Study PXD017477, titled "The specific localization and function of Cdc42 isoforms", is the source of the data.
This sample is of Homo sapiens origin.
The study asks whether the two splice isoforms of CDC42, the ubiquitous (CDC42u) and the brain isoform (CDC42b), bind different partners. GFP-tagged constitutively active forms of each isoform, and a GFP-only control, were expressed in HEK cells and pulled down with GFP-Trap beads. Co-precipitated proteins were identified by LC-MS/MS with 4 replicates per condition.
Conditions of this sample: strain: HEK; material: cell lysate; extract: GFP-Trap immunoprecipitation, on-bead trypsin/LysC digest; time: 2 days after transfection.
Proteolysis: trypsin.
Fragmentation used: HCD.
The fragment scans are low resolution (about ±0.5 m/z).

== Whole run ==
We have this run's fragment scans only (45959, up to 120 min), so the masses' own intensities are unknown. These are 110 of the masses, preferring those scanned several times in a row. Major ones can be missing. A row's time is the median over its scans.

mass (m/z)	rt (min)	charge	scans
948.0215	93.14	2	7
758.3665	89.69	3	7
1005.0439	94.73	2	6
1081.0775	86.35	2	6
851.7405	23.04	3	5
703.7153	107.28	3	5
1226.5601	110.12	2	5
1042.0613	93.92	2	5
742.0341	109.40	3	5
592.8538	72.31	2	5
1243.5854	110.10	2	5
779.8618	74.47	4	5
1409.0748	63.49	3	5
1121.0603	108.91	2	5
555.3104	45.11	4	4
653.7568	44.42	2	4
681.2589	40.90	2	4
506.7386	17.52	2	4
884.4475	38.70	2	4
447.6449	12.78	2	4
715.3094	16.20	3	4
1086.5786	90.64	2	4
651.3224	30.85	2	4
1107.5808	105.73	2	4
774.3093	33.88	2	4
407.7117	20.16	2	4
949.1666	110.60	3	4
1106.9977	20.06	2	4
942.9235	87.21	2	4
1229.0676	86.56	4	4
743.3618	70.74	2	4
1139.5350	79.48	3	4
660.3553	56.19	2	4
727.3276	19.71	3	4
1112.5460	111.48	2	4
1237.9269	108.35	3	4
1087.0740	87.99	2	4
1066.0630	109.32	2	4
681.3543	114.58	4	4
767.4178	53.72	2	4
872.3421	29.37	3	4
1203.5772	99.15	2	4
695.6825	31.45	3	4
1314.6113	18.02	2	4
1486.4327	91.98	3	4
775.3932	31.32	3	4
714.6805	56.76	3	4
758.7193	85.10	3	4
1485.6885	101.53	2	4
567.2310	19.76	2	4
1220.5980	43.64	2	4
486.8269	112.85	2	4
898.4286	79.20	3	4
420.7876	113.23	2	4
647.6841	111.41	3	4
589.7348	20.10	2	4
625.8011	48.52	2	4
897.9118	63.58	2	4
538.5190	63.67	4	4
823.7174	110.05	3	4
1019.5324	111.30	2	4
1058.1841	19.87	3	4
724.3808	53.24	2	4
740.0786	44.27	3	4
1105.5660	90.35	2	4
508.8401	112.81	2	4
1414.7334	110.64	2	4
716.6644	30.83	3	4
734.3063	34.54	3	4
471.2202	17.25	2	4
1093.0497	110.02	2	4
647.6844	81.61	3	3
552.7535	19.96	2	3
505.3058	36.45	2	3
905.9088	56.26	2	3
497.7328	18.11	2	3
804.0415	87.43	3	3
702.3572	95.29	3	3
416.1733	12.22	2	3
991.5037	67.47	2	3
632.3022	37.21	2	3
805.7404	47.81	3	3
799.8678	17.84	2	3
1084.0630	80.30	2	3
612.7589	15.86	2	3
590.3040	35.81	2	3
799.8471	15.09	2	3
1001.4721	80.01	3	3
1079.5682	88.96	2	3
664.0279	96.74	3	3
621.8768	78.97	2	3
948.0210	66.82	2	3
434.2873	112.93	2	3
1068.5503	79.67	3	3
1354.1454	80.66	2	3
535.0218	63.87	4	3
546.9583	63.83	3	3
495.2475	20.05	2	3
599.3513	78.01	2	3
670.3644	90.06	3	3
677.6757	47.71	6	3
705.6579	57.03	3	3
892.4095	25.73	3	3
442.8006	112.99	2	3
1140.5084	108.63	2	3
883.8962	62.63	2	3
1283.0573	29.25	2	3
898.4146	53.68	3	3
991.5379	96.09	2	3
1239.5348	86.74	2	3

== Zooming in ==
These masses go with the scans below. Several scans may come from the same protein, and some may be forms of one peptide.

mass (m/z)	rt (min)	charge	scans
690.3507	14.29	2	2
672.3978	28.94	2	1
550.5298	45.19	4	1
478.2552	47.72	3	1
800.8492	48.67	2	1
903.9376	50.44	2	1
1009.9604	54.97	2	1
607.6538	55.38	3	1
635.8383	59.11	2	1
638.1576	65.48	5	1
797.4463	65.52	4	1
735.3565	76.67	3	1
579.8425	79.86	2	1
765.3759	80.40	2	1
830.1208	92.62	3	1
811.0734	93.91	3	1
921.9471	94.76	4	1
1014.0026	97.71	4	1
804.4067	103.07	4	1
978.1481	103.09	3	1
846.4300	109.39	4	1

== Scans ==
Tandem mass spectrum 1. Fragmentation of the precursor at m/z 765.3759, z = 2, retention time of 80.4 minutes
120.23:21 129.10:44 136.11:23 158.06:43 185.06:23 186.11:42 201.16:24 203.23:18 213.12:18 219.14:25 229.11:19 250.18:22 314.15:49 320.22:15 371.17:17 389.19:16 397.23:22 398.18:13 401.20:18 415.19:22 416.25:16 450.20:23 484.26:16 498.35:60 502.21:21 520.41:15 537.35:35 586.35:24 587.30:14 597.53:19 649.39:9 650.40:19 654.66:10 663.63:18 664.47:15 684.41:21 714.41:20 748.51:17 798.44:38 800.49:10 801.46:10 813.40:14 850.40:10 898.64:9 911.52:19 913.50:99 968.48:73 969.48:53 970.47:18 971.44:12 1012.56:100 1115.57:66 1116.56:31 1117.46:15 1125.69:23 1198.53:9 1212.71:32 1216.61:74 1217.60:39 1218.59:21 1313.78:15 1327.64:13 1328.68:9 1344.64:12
Sequence: NAQTFGFNLSSLCK
Assignment confidence: highly likely
Assignments: 250.18 [y2] | 450.20 [y4] | 537.35 [y5] | 650.40 [y6] | 911.52 [y8] | 968.48 [y9] | 1115.57 [y10] | 1216.61 [y11] | 1344.64 [y12] | 186.11 [b2] | 314.15 [b3] | 415.19 [b4] | 129.10 [y1-H2O] | 1327.64 [y12-NH3] | 397.23 [b4-H2O] | 158.06 [a2] | 120.23 [imm(F)] | 969.48 [y9 isotope] | 1116.56 [y10 isotope] | 1217.60 [y11 isotope] | 1328.68 [y12-NH3 isotope]

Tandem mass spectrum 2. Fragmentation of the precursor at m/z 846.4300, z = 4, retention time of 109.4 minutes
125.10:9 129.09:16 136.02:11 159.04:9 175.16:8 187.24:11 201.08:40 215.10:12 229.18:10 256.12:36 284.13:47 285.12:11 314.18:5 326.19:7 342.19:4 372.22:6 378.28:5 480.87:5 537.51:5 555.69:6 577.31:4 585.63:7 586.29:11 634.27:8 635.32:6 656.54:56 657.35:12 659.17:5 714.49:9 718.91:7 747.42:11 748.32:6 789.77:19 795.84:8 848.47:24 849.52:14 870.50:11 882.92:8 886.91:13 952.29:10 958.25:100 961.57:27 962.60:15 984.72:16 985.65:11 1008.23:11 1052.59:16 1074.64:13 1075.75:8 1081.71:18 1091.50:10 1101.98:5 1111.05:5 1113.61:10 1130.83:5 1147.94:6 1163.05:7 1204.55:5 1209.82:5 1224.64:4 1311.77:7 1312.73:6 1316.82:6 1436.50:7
Sequence: DIPWPEGEEKLSDNAQSAVEILLTIDDTKR
Assignment confidence: almost certain
Assignments: 175.16 [y1] | 634.27 [y5] | 747.42 [y6] | 848.47 [y7] | 961.57 [y8] | 1074.64 [y9] | 1316.82 [y11] | 659.17 [y11^2] | 886.91 [y16^2] | 1101.98 [y20^2] | 1436.50 [y26^2] | 958.25 [y26^3] | 1052.59 [y28^3] | 229.18 [b2] | 326.19 [b3] | 984.72 [b18^2] | 201.08 [a2] | 159.04 [imm(W)] | 748.32 [y6 isotope] | 849.52 [y7 isotope] | 962.60 [y8 isotope] | 1075.75 [y9 isotope]

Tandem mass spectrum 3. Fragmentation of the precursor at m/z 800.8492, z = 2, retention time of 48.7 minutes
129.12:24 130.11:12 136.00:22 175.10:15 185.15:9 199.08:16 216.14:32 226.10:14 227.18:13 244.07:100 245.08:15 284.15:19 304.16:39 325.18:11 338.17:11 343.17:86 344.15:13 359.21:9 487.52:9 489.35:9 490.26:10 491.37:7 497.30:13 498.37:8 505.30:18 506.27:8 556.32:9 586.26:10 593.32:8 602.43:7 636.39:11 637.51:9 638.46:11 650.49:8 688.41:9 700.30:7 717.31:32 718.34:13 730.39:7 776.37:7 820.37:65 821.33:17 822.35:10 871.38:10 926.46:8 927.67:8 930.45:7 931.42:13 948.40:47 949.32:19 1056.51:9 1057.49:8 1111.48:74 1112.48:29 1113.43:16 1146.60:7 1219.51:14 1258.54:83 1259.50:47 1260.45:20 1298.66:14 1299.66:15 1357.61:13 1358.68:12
Sequence: NEVFYQCPDQMAR
Assignment confidence: highly likely
Assignments: 175.10 [y1] | 505.30 [y4] | 717.31 [y6] | 820.37 [y7] | 948.40 [y8] | 1111.48 [y9] | 556.32 [y9^2] | 1258.54 [y10] | 1357.61 [y11] | 244.07 [b2] | 343.17 [b3] | 490.26 [b4] | 602.43 [y5-H2O] | 700.30 [y6-NH3] | 930.45 [y8-H2O] | 931.42 [y8-NH3] | 226.10 [b2-H2O] | 325.18 [b3-H2O] | 636.39 [b5-NH3] | 216.14 [a2] | 359.21 [y3-H2O or y6^2] | 136.00 [imm(Y)] | 506.27 [y4 isotope] | 718.34 [y6 isotope] | 821.33 [y7 isotope] | 949.32 [y8 isotope] | 1112.48 [y9 isotope] | 1259.50 [y10 isotope] | 1358.68 [y11 isotope]

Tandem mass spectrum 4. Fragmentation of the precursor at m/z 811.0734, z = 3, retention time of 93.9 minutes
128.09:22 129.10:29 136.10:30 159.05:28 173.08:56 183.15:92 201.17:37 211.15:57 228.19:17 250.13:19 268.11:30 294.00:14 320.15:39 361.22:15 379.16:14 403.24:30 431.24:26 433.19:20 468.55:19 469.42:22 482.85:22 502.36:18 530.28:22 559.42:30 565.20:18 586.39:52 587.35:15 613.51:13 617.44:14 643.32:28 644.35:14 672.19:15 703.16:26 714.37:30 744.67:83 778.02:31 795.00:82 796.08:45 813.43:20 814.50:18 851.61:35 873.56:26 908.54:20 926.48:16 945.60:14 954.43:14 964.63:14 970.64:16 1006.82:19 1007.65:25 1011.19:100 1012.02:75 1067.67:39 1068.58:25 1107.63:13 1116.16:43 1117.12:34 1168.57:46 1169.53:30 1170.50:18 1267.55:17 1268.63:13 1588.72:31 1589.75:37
Sequence: VTPLGYVLPSHVTEEMLWECK
Assignment confidence: highly likely
Assignments: 250.13 [y2] | 379.16 [y3] | 565.20 [y4] | 1168.57 [y9] | 1267.55 [y10] | 703.16 [y11^2] | 1588.72 [y13] | 795.00 [y13^2] | 851.61 [y14^2] | 1011.19 [y17^2] | 1116.16 [y19^2] | 744.67 [y19^3] | 201.17 [b2] | 129.10 [y1-H2O] | 361.22 [y3-H2O] | 183.15 [b2-H2O] | 613.51 [b6-H2O] | 173.08 [a2] | 1067.67 [y18^2 or y8] | 136.10 [imm(Y)] | 159.05 [imm(W)] | 1169.53 [y9 isotope] | 1268.63 [y10 isotope] | 1589.75 [y13 isotope]

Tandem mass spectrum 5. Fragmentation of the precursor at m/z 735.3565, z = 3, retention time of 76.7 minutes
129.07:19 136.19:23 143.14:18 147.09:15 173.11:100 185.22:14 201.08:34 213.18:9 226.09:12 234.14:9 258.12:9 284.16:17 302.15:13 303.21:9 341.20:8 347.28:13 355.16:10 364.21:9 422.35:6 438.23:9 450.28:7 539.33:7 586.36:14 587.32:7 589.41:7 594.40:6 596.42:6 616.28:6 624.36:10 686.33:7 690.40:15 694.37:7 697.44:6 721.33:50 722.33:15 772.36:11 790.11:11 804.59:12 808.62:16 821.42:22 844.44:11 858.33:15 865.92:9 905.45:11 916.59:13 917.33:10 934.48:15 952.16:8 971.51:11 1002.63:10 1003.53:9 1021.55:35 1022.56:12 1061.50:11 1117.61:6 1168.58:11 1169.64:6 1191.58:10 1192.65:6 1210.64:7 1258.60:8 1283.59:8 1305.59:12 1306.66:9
Sequence: SLTATDFYNGYLHPWYQK
Assignment confidence: almost certain
Assignments: 147.09 [y1] | 438.23 [y3] | 624.36 [y4] | 721.33 [y5] | 858.33 [y6] | 971.51 [y7] | 1191.58 [y9] | 596.42 [y9^2] | 1305.59 [y10] | 808.62 [y12^2] | 539.33 [y12^3] | 865.92 [y13^2] | 916.59 [y14^2] | 952.16 [y15^2] | 1002.63 [y16^2] | 201.08 [b2] | 302.15 [b3] | 589.41 [b6] | 450.28 [b8^2] | 129.07 [y1-H2O] | 258.12 [y2-NH3] | 1117.61 [y8-NH3] | 284.16 [b3-H2O] | 355.16 [b4-H2O] | 173.11 [a2] | 136.19 [imm(Y)] | 722.33 [y5 isotope] | 1192.65 [y9 isotope] | 1306.66 [y10 isotope]

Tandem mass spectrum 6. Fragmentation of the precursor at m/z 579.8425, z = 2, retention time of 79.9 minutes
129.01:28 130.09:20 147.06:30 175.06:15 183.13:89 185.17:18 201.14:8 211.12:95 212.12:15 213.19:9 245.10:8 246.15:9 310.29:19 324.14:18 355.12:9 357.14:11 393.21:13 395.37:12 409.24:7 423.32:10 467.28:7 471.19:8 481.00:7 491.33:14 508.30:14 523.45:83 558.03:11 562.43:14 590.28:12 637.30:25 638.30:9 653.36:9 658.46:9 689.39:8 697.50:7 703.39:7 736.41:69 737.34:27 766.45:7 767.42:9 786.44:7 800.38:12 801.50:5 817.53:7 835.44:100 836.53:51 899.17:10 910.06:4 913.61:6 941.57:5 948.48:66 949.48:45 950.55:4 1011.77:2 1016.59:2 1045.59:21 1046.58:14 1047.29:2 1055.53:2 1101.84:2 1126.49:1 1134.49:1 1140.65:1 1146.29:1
Sequence: LPLVVEDFVK
Assignment confidence: almost certain
Assignments: 147.06 [y1] | 246.15 [y2] | 393.21 [y3] | 508.30 [y4] | 637.30 [y5] | 736.41 [y6] | 835.44 [y7] | 948.48 [y8] | 1045.59 [y9] | 523.45 [y9^2] | 211.12 [b2] | 324.14 [b3] | 423.32 [b4] | 766.45 [b7] | 913.61 [b8] | 129.01 [y1-H2O] | 310.29 [y5-H2O^2] | 817.53 [y7-H2O] | 409.24 [y7-H2O^2] | 183.13 [a2] | 395.37 [a4] | 638.30 [y5 isotope] | 737.34 [y6 isotope] | 836.53 [y7 isotope] | 949.48 [y8 isotope] | 1046.58 [y9 isotope]

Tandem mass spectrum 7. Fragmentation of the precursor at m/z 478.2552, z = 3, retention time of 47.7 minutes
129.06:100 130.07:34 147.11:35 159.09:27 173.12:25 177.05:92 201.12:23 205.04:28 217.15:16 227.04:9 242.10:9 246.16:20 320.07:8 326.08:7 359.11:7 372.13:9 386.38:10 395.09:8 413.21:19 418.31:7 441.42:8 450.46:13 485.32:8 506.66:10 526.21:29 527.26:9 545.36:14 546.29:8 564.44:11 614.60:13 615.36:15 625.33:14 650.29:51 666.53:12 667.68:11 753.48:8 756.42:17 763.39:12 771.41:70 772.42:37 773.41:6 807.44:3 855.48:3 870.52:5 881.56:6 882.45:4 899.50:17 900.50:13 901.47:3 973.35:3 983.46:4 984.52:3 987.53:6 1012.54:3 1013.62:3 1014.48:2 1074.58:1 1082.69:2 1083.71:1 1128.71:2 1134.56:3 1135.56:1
Sequence: TCTDIKPEWLVK
Assignment confidence: highly likely
Assignments: 147.11 [y1] | 246.16 [y2] | 359.11 [y3] | 545.36 [y4] | 771.41 [y6] | 386.38 [y6^2] | 899.50 [y7] | 450.46 [y7^2] | 1012.54 [y8] | 506.66 [y8^2] | 564.44 [y9^2] | 666.53 [y11^2] | 205.04 [b2] | 1074.58 [b9] | 129.06 [y1-H2O] | 753.48 [y6-H2O] | 881.56 [y7-H2O] | 441.42 [y7-H2O^2] | 177.05 [a2] | 159.09 [imm(W)] | 772.42 [y6 isotope]

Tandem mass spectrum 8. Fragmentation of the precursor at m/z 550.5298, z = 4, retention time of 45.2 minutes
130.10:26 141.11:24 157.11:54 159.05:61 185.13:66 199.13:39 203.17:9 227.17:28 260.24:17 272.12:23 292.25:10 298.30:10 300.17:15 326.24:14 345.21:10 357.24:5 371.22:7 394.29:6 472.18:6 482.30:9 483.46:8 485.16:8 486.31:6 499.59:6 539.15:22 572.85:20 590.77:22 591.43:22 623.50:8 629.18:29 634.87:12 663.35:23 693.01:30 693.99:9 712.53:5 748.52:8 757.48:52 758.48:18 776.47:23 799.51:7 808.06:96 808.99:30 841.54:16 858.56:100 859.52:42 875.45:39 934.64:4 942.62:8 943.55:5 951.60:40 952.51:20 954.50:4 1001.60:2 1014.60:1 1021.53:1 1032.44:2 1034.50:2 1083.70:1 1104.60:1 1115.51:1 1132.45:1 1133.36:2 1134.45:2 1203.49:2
Sequence: IAIWTTECENREAVTHIGR
Assignment confidence: highly likely
Assignments: 345.21 [y3] | 482.30 [y4] | 292.25 [y5^2] | 693.01 [y12^2] | 757.48 [y13^2] | 808.06 [y14^2] | 539.15 [y14^3] | 858.56 [y15^2] | 951.60 [y16^2] | 634.87 [y16^3] | 185.13 [b2] | 298.30 [b3] | 748.52 [y13-H2O^2] | 942.62 [y16-H2O^2] | 157.11 [a2 or y1-H2O] | 159.05 [imm(W)]

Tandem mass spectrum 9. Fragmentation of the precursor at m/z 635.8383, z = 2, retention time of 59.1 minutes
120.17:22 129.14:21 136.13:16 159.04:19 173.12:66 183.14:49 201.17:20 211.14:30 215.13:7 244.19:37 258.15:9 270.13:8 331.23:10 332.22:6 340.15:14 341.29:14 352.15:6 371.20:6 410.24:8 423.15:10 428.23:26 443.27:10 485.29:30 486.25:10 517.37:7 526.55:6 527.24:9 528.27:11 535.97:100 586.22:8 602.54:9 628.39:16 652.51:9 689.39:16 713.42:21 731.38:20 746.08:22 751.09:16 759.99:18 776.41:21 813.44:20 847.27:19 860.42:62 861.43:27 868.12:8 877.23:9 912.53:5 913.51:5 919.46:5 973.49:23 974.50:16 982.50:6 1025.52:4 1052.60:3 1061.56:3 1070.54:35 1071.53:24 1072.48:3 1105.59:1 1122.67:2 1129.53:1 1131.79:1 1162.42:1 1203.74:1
Sequence: SIPLECPLSSPK
Assignment confidence: highly likely
Assignments: 244.19 [y2] | 331.23 [y3] | 628.39 [y6] | 731.38 [y7] | 860.42 [y8] | 973.49 [y9] | 1070.54 [y10] | 535.97 [y10^2] | 201.17 [b2] | 129.14 [y1-H2O] | 713.42 [y7-H2O] | 1052.60 [y10-H2O] | 183.14 [b2-H2O] | 173.12 [a2] | 270.13 [a3] | 912.53 [a9] | 861.43 [y8 isotope] | 974.50 [y9 isotope] | 1071.53 [y10 isotope]

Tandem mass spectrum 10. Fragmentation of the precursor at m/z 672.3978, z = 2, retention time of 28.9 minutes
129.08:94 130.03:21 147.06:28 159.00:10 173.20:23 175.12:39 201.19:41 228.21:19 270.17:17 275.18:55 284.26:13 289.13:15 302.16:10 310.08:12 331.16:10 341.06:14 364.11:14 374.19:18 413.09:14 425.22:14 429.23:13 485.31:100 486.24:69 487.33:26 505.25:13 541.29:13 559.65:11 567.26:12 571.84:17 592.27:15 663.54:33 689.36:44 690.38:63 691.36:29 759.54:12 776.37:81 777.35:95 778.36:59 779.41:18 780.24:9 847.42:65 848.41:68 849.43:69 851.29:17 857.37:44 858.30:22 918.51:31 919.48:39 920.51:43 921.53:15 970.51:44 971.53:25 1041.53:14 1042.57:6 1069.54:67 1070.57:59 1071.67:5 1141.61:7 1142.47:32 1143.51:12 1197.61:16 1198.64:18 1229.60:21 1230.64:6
Sequence: SERELLEIVKK
Assignment confidence: almost certain
Assignments: 147.06 [y1] | 275.18 [y2] | 374.19 [y3] | 487.33 [y4] | 971.53 [y8] | 857.37 [b7] | 429.23 [b7^2] | 970.51 [b8] | 1069.54 [b9] | 1197.61 [b10] | 129.08 [y1-H2O] | 1041.53 [a9] | 663.54 [precursor-H2O^2] | 858.30 [b7 isotope]

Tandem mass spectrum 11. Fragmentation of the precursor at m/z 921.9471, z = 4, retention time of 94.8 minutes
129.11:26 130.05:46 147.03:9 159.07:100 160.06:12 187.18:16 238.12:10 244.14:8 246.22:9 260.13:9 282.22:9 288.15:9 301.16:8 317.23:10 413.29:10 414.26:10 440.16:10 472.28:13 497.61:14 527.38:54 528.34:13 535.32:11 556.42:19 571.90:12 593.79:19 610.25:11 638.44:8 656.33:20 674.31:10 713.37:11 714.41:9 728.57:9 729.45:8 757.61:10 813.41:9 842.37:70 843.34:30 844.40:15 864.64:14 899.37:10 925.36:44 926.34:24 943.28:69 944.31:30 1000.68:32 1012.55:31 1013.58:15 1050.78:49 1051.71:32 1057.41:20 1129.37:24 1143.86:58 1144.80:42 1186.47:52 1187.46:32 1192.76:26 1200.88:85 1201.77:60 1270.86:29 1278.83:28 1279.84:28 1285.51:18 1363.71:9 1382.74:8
Sequence: HTQENCETWGVNGETGTLVDMKELGIWEPLAVK
Assignment confidence: highly likely
Assignments: 147.03 [y1] | 246.22 [y2] | 317.23 [y3] | 527.38 [y5] | 656.33 [y6] | 1012.55 [y9] | 1382.74 [y12] | 757.61 [y13^2] | 864.64 [y15^2] | 1050.78 [y19^2] | 1143.86 [y21^2] | 1200.88 [y22^2] | 1278.83 [y24^2] | 610.25 [b5] | 713.37 [b6] | 943.28 [b8] | 472.28 [b8^2] | 1129.37 [b9] | 1186.47 [b10] | 593.79 [b10^2] | 1285.51 [b11] | 129.11 [y1-H2O] | 130.05 [y1-NH3] | 638.44 [y6-H2O] | 925.36 [b8-H2O] | 842.37 [y7 or b7] | 159.07 [imm(W)] | 528.34 [y5 isotope] | 944.31 [b8 isotope] | 1013.58 [y9 isotope] | 1187.46 [b10 isotope]

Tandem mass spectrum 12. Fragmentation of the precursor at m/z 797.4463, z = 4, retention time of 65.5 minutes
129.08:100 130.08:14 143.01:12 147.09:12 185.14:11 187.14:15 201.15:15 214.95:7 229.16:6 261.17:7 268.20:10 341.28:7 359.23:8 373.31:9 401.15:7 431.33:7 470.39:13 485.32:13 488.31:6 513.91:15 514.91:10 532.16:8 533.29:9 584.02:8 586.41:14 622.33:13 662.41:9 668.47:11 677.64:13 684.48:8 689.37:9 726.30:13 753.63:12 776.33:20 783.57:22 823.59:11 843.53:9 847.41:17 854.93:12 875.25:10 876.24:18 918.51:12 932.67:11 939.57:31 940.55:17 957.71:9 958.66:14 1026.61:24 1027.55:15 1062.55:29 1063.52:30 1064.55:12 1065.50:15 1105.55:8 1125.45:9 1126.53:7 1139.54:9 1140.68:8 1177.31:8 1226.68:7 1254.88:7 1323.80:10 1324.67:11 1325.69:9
Sequence: AVKPAVLGTPHSLPHLMNPSISPAFLHLNK
Assignment confidence: highly likely
Assignments: 147.09 [y1] | 261.17 [y2] | 939.57 [y8] | 470.39 [y8^2] | 1026.61 [y9] | 513.91 [y9^2] | 1139.54 [y10] | 1226.68 [y11] | 1323.80 [y12] | 958.66 [y17^2] | 753.63 [b15^2] | 584.02 [b17^3] | 932.67 [b18^2] | 622.33 [b18^3] | 129.08 [y1-H2O] | 143.01 [a2] | 662.41 [b7-NH3 or y12^2] | 940.55 [y8 isotope] | 1027.55 [y9 isotope] | 1324.67 [y12 isotope]

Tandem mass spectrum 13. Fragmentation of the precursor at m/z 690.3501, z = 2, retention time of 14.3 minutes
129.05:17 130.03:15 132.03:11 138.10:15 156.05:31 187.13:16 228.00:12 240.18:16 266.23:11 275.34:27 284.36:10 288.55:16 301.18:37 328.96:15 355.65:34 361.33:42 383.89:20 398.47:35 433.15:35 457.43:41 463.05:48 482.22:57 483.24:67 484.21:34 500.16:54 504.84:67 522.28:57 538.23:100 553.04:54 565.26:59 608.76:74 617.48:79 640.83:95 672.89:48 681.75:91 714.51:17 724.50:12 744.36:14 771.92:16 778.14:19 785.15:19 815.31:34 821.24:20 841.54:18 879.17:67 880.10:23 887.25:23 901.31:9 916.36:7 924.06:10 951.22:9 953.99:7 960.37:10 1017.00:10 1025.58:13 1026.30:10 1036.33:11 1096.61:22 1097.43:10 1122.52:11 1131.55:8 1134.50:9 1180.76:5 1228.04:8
Sequence: KELGHHHGEAHK
Assignment confidence: almost certain
Assignments: 284.36 [y2] | 815.31 [y7] | 1122.52 [y10] | 565.26 [b5] | 1025.58 [b9] | 1096.61 [b10] | 129.05 [y1-H2O] | 266.23 [y2-H2O] | 240.18 [b2-H2O] | 821.24 [b7-H2O] | 617.48 [b11^2 or y11-H2O^2] | 681.75 [precursor-H2O^2] | 1097.43 [b10 isotope]

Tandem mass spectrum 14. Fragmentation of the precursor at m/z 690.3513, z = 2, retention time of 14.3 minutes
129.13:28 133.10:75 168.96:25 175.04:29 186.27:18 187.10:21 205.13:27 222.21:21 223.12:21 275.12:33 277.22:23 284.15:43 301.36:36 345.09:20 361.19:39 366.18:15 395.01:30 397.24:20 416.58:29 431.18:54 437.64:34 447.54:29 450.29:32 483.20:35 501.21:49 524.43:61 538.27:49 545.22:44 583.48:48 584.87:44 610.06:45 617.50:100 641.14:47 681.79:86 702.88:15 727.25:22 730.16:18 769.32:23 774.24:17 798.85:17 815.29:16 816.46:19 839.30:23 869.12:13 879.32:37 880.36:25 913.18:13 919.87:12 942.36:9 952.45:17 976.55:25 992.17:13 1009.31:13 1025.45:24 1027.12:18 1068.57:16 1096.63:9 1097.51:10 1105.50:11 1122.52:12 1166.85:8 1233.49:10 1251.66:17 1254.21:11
The same precursor as scan 13 and at about the same time. Shared peaks include that scan's b9, b10, y2, y7 and y10.
Sequence: KELGHHHGEAHK
Assignment confidence: almost certain
Assignments: 284.15 [y2] | 815.29 [y7] | 952.45 [y8] | 1009.31 [y9] | 1122.52 [y10] | 1251.66 [y11] | 839.30 [b7] | 1025.45 [b9] | 1096.63 [b10] | 1233.49 [b11] | 129.13 [y1-H2O] | 1105.50 [y10-NH3] | 1068.57 [a10] | 617.50 [b11^2 or y11-H2O^2]

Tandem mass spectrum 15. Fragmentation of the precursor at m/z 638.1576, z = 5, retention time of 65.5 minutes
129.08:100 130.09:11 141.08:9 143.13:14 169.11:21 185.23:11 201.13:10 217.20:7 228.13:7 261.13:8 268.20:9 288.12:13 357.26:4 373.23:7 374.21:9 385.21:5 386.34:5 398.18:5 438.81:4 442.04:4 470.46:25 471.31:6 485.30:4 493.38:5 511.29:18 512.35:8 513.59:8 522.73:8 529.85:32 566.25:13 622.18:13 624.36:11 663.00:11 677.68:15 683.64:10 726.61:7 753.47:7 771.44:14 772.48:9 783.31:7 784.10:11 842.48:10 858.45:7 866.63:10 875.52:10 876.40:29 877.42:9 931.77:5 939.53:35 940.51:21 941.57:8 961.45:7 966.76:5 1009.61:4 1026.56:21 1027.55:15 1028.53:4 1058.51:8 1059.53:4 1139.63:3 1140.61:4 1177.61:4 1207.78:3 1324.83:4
Same neutral mass as scan 12, at another charge and at about the same time. Recurring here: that scan's b18^3, y2, y8, y8^2, y9 and y10.
Sequence: AVKPAVLGTPHSLPHLMNPSISPAFLHLNK
Assignment confidence: almost certain
Assignments: 261.13 [y2] | 374.21 [y3] | 511.29 [y4] | 624.36 [y5] | 771.44 [y6] | 386.34 [y6^2] | 842.48 [y7] | 939.53 [y8] | 470.46 [y8^2] | 1026.56 [y9] | 1139.63 [y10] | 1058.51 [y19^2] | 784.10 [y21^3] | 566.25 [b6] | 875.52 [b17^2] | 622.18 [b18^3] | 683.64 [b20^3] | 129.08 [y1-H2O] | 357.26 [y3-NH3] | 1009.61 [y9-NH3] | 1140.61 [b12-H2O] | 866.63 [b17-H2O^2] | 143.13 [a2] | 772.48 [y6 isotope] | 940.51 [y8 isotope] | 1027.55 [y9 isotope]

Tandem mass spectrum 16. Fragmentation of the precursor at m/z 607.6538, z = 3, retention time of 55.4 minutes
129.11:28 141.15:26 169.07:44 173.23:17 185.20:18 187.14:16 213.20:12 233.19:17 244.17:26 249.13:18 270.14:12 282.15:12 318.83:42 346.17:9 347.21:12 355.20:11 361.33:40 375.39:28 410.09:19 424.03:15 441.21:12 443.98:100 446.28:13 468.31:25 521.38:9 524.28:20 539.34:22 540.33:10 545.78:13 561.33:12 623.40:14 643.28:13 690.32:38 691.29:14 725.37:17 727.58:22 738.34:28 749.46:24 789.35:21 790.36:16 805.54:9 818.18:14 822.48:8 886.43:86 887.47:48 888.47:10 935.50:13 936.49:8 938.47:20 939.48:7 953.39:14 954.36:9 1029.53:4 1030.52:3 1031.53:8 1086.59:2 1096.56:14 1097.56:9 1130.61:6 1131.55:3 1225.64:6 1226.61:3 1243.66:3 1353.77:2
Sequence: ADPAIKEPLPVEDVCPK
Assignment confidence: highly likely
Assignments: 244.17 [y2] | 347.21 [y3] | 446.28 [y4] | 561.33 [y5] | 690.32 [y6] | 789.35 [y7] | 886.43 [y8] | 443.98 [y8^2] | 1096.56 [y10] | 1225.64 [y11] | 1353.77 [y12] | 818.18 [y15^2] | 545.78 [y15^3] | 187.14 [b2] | 355.20 [b4] | 725.37 [b7] | 822.48 [b8] | 935.50 [b9] | 738.34 [b14^2] | 129.11 [y1-H2O] | 169.07 [b2-H2O] | 1243.66 [b12-NH3] | 468.31 [b5 or b9^2] | 691.29 [y6 isotope] | 887.47 [y8 isotope] | 936.49 [b9 isotope] | 1097.56 [y10 isotope] | 1226.61 [y11 isotope]

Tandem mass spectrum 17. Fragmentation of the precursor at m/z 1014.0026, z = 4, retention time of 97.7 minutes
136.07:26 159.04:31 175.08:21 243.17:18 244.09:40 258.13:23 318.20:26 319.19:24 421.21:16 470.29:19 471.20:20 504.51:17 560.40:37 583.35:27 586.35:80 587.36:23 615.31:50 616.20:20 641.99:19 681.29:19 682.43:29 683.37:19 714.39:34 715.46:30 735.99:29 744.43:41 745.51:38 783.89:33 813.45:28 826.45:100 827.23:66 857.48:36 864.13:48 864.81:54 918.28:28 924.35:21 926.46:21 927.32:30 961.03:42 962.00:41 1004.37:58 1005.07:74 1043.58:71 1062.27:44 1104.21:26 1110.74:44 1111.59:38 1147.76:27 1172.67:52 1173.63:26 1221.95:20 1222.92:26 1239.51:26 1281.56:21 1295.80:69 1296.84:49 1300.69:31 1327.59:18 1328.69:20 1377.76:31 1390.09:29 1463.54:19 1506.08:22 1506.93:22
Sequence: (pyro)-QMEGIYADIPVRRPESSAHVQELYQEWLEGINSPK
Assignment confidence: highly likely
Assignments: 244.09 [y2] | 615.31 [y6] | 744.43 [y7] | 857.48 [y8] | 1043.58 [y9] | 1172.67 [y10] | 1300.69 [y11] | 714.39 [y18^3] | 1222.92 [y21^2] | 243.17 [b2] | 1110.74 [b20^2] | 1239.51 [b22^2] | 826.45 [b22^3] | 1295.80 [b23^2] | 864.13 [b23^3] | 1506.08 [b26^2] | 1104.21 [b28^3] | 1328.69 [a12] | 1004.37 [b9 or b26^3] | 136.07 [imm(Y)] | 159.04 [imm(W)] | 616.20 [y6 isotope] | 1173.63 [y10 isotope]

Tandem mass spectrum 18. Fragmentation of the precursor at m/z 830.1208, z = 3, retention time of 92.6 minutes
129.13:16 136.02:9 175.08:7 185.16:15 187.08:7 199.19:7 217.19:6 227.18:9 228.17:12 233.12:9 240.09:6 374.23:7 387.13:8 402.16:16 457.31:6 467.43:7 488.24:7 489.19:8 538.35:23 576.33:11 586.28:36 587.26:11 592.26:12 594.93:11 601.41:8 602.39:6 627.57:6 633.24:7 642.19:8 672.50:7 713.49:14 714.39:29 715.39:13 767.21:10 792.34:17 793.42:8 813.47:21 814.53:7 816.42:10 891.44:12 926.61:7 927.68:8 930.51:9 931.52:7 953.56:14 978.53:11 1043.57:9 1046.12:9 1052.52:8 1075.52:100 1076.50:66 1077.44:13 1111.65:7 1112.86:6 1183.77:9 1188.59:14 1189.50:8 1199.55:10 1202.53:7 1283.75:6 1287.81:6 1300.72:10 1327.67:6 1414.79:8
Sequence: LSKNPYLNLASVLPSVCLSSPASK
Assignment confidence: highly likely
Assignments: 402.16 [y4] | 489.19 [y5] | 576.33 [y6] | 792.34 [y8] | 891.44 [y9] | 978.53 [y10] | 1075.52 [y11] | 538.35 [y11^2] | 1188.59 [y12] | 594.93 [y12^2] | 1287.81 [y13] | 816.42 [b7] | 930.51 [b8] | 1043.57 [b9] | 601.41 [b11^2] | 1300.72 [b12] | 129.13 [y1-H2O] | 714.39 [y15-H2O^2] | 1283.75 [b12-NH3] | 586.28 [y12-H2O^2 or y12-NH3^2] | 136.02 [imm(Y)] | 793.42 [y8 isotope] | 1076.50 [y11 isotope] | 1189.50 [y12 isotope]

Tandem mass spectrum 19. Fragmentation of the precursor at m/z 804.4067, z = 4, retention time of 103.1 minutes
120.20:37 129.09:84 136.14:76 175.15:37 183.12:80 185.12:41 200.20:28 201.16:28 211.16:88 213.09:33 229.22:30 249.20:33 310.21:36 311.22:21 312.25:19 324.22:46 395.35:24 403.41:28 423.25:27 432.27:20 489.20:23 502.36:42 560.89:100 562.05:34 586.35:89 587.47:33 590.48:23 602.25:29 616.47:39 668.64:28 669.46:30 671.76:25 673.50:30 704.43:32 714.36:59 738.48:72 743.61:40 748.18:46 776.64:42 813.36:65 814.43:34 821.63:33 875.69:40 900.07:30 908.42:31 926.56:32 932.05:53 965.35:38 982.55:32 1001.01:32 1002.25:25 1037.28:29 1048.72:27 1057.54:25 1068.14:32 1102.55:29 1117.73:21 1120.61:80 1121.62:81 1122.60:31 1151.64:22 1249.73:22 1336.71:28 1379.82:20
Relative to scan 6, the neutral mass is about 2055.93 Da heavier. Recurring here: that scan's b2, b3 and b4.
Sequence: LPLVVEDFVKDSGACFSASEPDAVHVVLDR
Assignment confidence: highly likely
Assignments: 175.15 [y1] | 403.41 [y3] | 502.36 [y4] | 738.48 [y6] | 1120.61 [y10] | 560.89 [y10^2] | 1249.73 [y11] | 1336.71 [y12] | 704.43 [y13^2] | 821.63 [y15^2] | 1151.64 [y22^2] | 211.16 [b2] | 324.22 [b3] | 423.25 [b4] | 671.76 [b12^2] | 183.12 [a2] | 395.35 [a4] | 908.42 [y17^2 or y8] | 120.20 [imm(F)]

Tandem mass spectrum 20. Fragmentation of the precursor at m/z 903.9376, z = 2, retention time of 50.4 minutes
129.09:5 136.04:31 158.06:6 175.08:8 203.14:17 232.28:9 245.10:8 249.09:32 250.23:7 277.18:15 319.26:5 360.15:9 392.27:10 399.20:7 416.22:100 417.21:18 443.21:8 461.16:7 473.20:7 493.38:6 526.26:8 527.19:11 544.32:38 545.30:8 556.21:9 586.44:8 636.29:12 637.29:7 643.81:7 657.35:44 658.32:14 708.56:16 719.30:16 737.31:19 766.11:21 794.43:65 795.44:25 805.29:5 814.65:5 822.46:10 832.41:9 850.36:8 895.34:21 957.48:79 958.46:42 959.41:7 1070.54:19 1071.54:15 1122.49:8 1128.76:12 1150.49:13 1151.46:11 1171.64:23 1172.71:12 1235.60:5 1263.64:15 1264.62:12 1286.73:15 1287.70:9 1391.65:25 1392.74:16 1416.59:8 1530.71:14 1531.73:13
Sequence: YLDEDTIYHLQPSGR
Assignment confidence: almost certain
Assignments: 175.08 [y1] | 232.28 [y2] | 319.26 [y3] | 416.22 [y4] | 544.32 [y5] | 657.35 [y6] | 794.43 [y7] | 957.48 [y8] | 1070.54 [y9] | 1171.64 [y10] | 586.44 [y10^2] | 1286.73 [y11] | 643.81 [y11^2] | 708.56 [y12^2] | 1530.71 [y13] | 766.11 [y13^2] | 277.18 [b2] | 392.27 [b3] | 636.29 [b5] | 737.31 [b6] | 850.36 [b7] | 1150.49 [b9] | 1263.64 [b10] | 1391.65 [b11] | 158.06 [y1-NH3] | 399.20 [y4-NH3] | 526.26 [y5-H2O] | 719.30 [b6-H2O] | 832.41 [b7-H2O] | 249.09 [a2] | 493.38 [a4] | 1122.49 [a9] | 1235.60 [a10] | 822.46 [y14^2 or a7] | 417.21 [y4 isotope] | 545.30 [y5 isotope] | 658.32 [y6 isotope] | 795.44 [y7 isotope] | 958.46 [y8 isotope] | 1071.54 [y9 isotope] | 1151.46 [b9 isotope] | 1172.71 [y10 isotope] | 1264.62 [b10 isotope] | 1287.70 [y11 isotope] | 1392.74 [b11 isotope] | 1531.73 [y13 isotope]

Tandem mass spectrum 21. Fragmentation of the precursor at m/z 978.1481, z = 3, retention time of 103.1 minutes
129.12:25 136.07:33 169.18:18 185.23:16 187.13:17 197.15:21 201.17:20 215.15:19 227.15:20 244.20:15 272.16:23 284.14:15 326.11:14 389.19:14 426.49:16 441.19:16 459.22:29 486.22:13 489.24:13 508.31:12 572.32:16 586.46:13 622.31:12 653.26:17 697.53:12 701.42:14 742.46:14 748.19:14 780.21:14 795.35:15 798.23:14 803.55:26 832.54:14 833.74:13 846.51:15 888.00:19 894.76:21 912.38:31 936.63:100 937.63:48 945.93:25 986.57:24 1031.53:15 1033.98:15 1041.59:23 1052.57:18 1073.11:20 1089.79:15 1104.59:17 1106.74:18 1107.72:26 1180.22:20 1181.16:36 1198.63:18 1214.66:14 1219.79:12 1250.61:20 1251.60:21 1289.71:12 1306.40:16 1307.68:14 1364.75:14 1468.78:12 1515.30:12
Sequence: LTEDLFNQVPGIHCNPLQ[+0.9840]GAMYAFPR
Assignment confidence: about even
Could also be: LTEDLFNQVPGIHCNPLQGAMYAFPR via the M+1 peak, less likely; LTEDLFNQVPGIHCN[+0.9840]PLQGAMYAFPR, less likely
A deamidated peptide is hard to tell from a heavier isotope of the unmodified one.
Assignments (top candidate): 272.16 [y2] | 653.26 [y5] | 912.38 [y8] | 1251.60 [y11] | 1468.78 [y13] | 803.55 [y14^2] | 936.63 [y17^2] | 986.57 [y18^2] | 1107.72 [y20^2] | 1181.16 [y21^2] | 215.15 [b2] | 459.22 [b4] | 572.32 [b5] | 1214.66 [b11] | 197.15 [b2-H2O] | 326.11 [b3-H2O] | 441.19 [b4-H2O] | 832.54 [b15-H2O^2] | 187.13 [a2] | 136.07 [imm(Y)]

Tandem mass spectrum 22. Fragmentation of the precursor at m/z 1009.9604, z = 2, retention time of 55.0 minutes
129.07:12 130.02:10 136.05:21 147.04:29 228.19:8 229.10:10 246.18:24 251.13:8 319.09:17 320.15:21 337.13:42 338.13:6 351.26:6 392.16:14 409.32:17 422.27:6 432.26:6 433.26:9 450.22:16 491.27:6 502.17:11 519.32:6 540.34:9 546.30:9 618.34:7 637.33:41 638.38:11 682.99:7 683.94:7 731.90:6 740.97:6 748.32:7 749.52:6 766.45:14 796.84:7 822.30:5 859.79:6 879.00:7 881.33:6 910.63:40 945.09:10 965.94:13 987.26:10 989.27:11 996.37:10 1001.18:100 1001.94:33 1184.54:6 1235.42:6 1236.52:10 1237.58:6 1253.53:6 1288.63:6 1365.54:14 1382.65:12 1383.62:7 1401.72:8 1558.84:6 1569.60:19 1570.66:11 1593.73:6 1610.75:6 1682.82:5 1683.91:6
Sequence: QAHLCVLASNCDE[-18.0106]PM[+15.9949]YVK
Assignment confidence: less likely
Could also be: QAHLCVLASNCD[-18.0106]EPM[+15.9949]YVK, less likely
The doubt is over which residue is modified.
Assignments (top candidate): 147.04 [y1] | 246.18 [y2] | 409.32 [y3] | 1569.60 [y14] | 1682.82 [y15] | 910.63 [y16^2] | 337.13 [b3] | 450.22 [b4] | 519.32 [b10^2] | 1610.75 [b15] | 129.07 [y1-H2O] | 228.19 [y2-H2O] | 229.10 [y2-NH3] | 392.16 [y3-NH3] | 1236.52 [y11-H2O] | 319.09 [b3-H2O] | 320.15 [b3-NH3] | 432.26 [b4-H2O] | 433.26 [b4-NH3] | 748.32 [b7-NH3] | 1593.73 [b15-NH3] | 422.27 [a4] | 1001.18 [precursor-H2O^2] | 136.05 [imm(Y)] | 1570.66 [y14 isotope] | 1683.91 [y15 isotope]

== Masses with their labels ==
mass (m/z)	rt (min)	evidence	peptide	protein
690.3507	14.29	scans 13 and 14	KELGHHHGEAHK	RAVER2
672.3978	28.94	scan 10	SERELLEIVKK	MAT2A
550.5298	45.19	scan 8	IAIWTTECENREAVTHIGR	EIF4E
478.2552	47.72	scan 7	TCTDIKPEWLVK	DHX15
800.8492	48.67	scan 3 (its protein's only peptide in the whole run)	NEVFYQCPDQMAR	FBXO3 (rests on one peptide)
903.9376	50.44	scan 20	YLDEDTIYHLQPSGR	MAT2A
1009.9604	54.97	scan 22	QAHLCVLASNCDE[-18.0106]PM[+15.9949]YVK (only a guess)	RPS12, if the peptide is right
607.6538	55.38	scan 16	ADPAIKEPLPVEDVCPK	AKAP1
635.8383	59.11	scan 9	SIPLECPLSSPK	AKAP1
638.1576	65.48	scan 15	AVKPAVLGTPHSLPHLMNPSISPAFLHLNK	RAVER2
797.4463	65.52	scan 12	AVKPAVLGTPHSLPHLMNPSISPAFLHLNK	RAVER2
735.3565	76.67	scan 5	SLTATDFYNGYLHPWYQK	MTFMT
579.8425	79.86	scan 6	LPLVVEDFVK	GATD1
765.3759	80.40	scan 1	NAQTFGFNLSSLCK	DIAPH3
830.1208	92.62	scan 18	LSKNPYLNLASVLPSVCLSSPASK	RAVER2
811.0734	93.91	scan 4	VTPLGYVLPSHVTEEMLWECK	QRICH1
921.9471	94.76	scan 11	HTQENCETWGVNGETGTLVDMKELGIWEPLAVK	CCT3
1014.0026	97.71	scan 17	(pyro)-QMEGIYADIPVRRPESSAHVQELYQEWLEGINSPK	NARF
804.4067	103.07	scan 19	LPLVVEDFVKDSGACFSASEPDAVHVVLDR	GATD1
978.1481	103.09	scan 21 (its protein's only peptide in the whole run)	LTEDLFNQVPGIHCNPLQ[+0.9840]GAMYAFPR (uncertain)	GPT2 (rests on one peptide)
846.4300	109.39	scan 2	DIPWPEGEEKLSDNAQSAVEILLTIDDTKR	MASTL

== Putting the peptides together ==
- Scans 6 and 19: 2 peptides of Glutamine amidotransferase-like class 1 domain-containing protein 1 (GATD1, Q8NB37). These scans cover residues 165-194 of its 220 residues.
- Scans 9 and 16: 2 peptides of A-kinase anchor protein 1, mitochondrial (AKAP1, Q92667). These scans cover residues 50-66 and 142-153 of its 903 residues.
- Scans 10 and 20: 2 peptides of S-adenosylmethionine synthase isoform type-2 (MAT2A, P31153). These scans cover residues 235-249 and 341-351 of its 395 residues.
- Scans 12, 13, 14, 15 and 18: 3 peptides of Ribonucleoprotein PTB-binding 2 (RAVER2, Q9HCJ3). These scans cover residues 365-394, 459-470 and 579-602 of its 691 residues.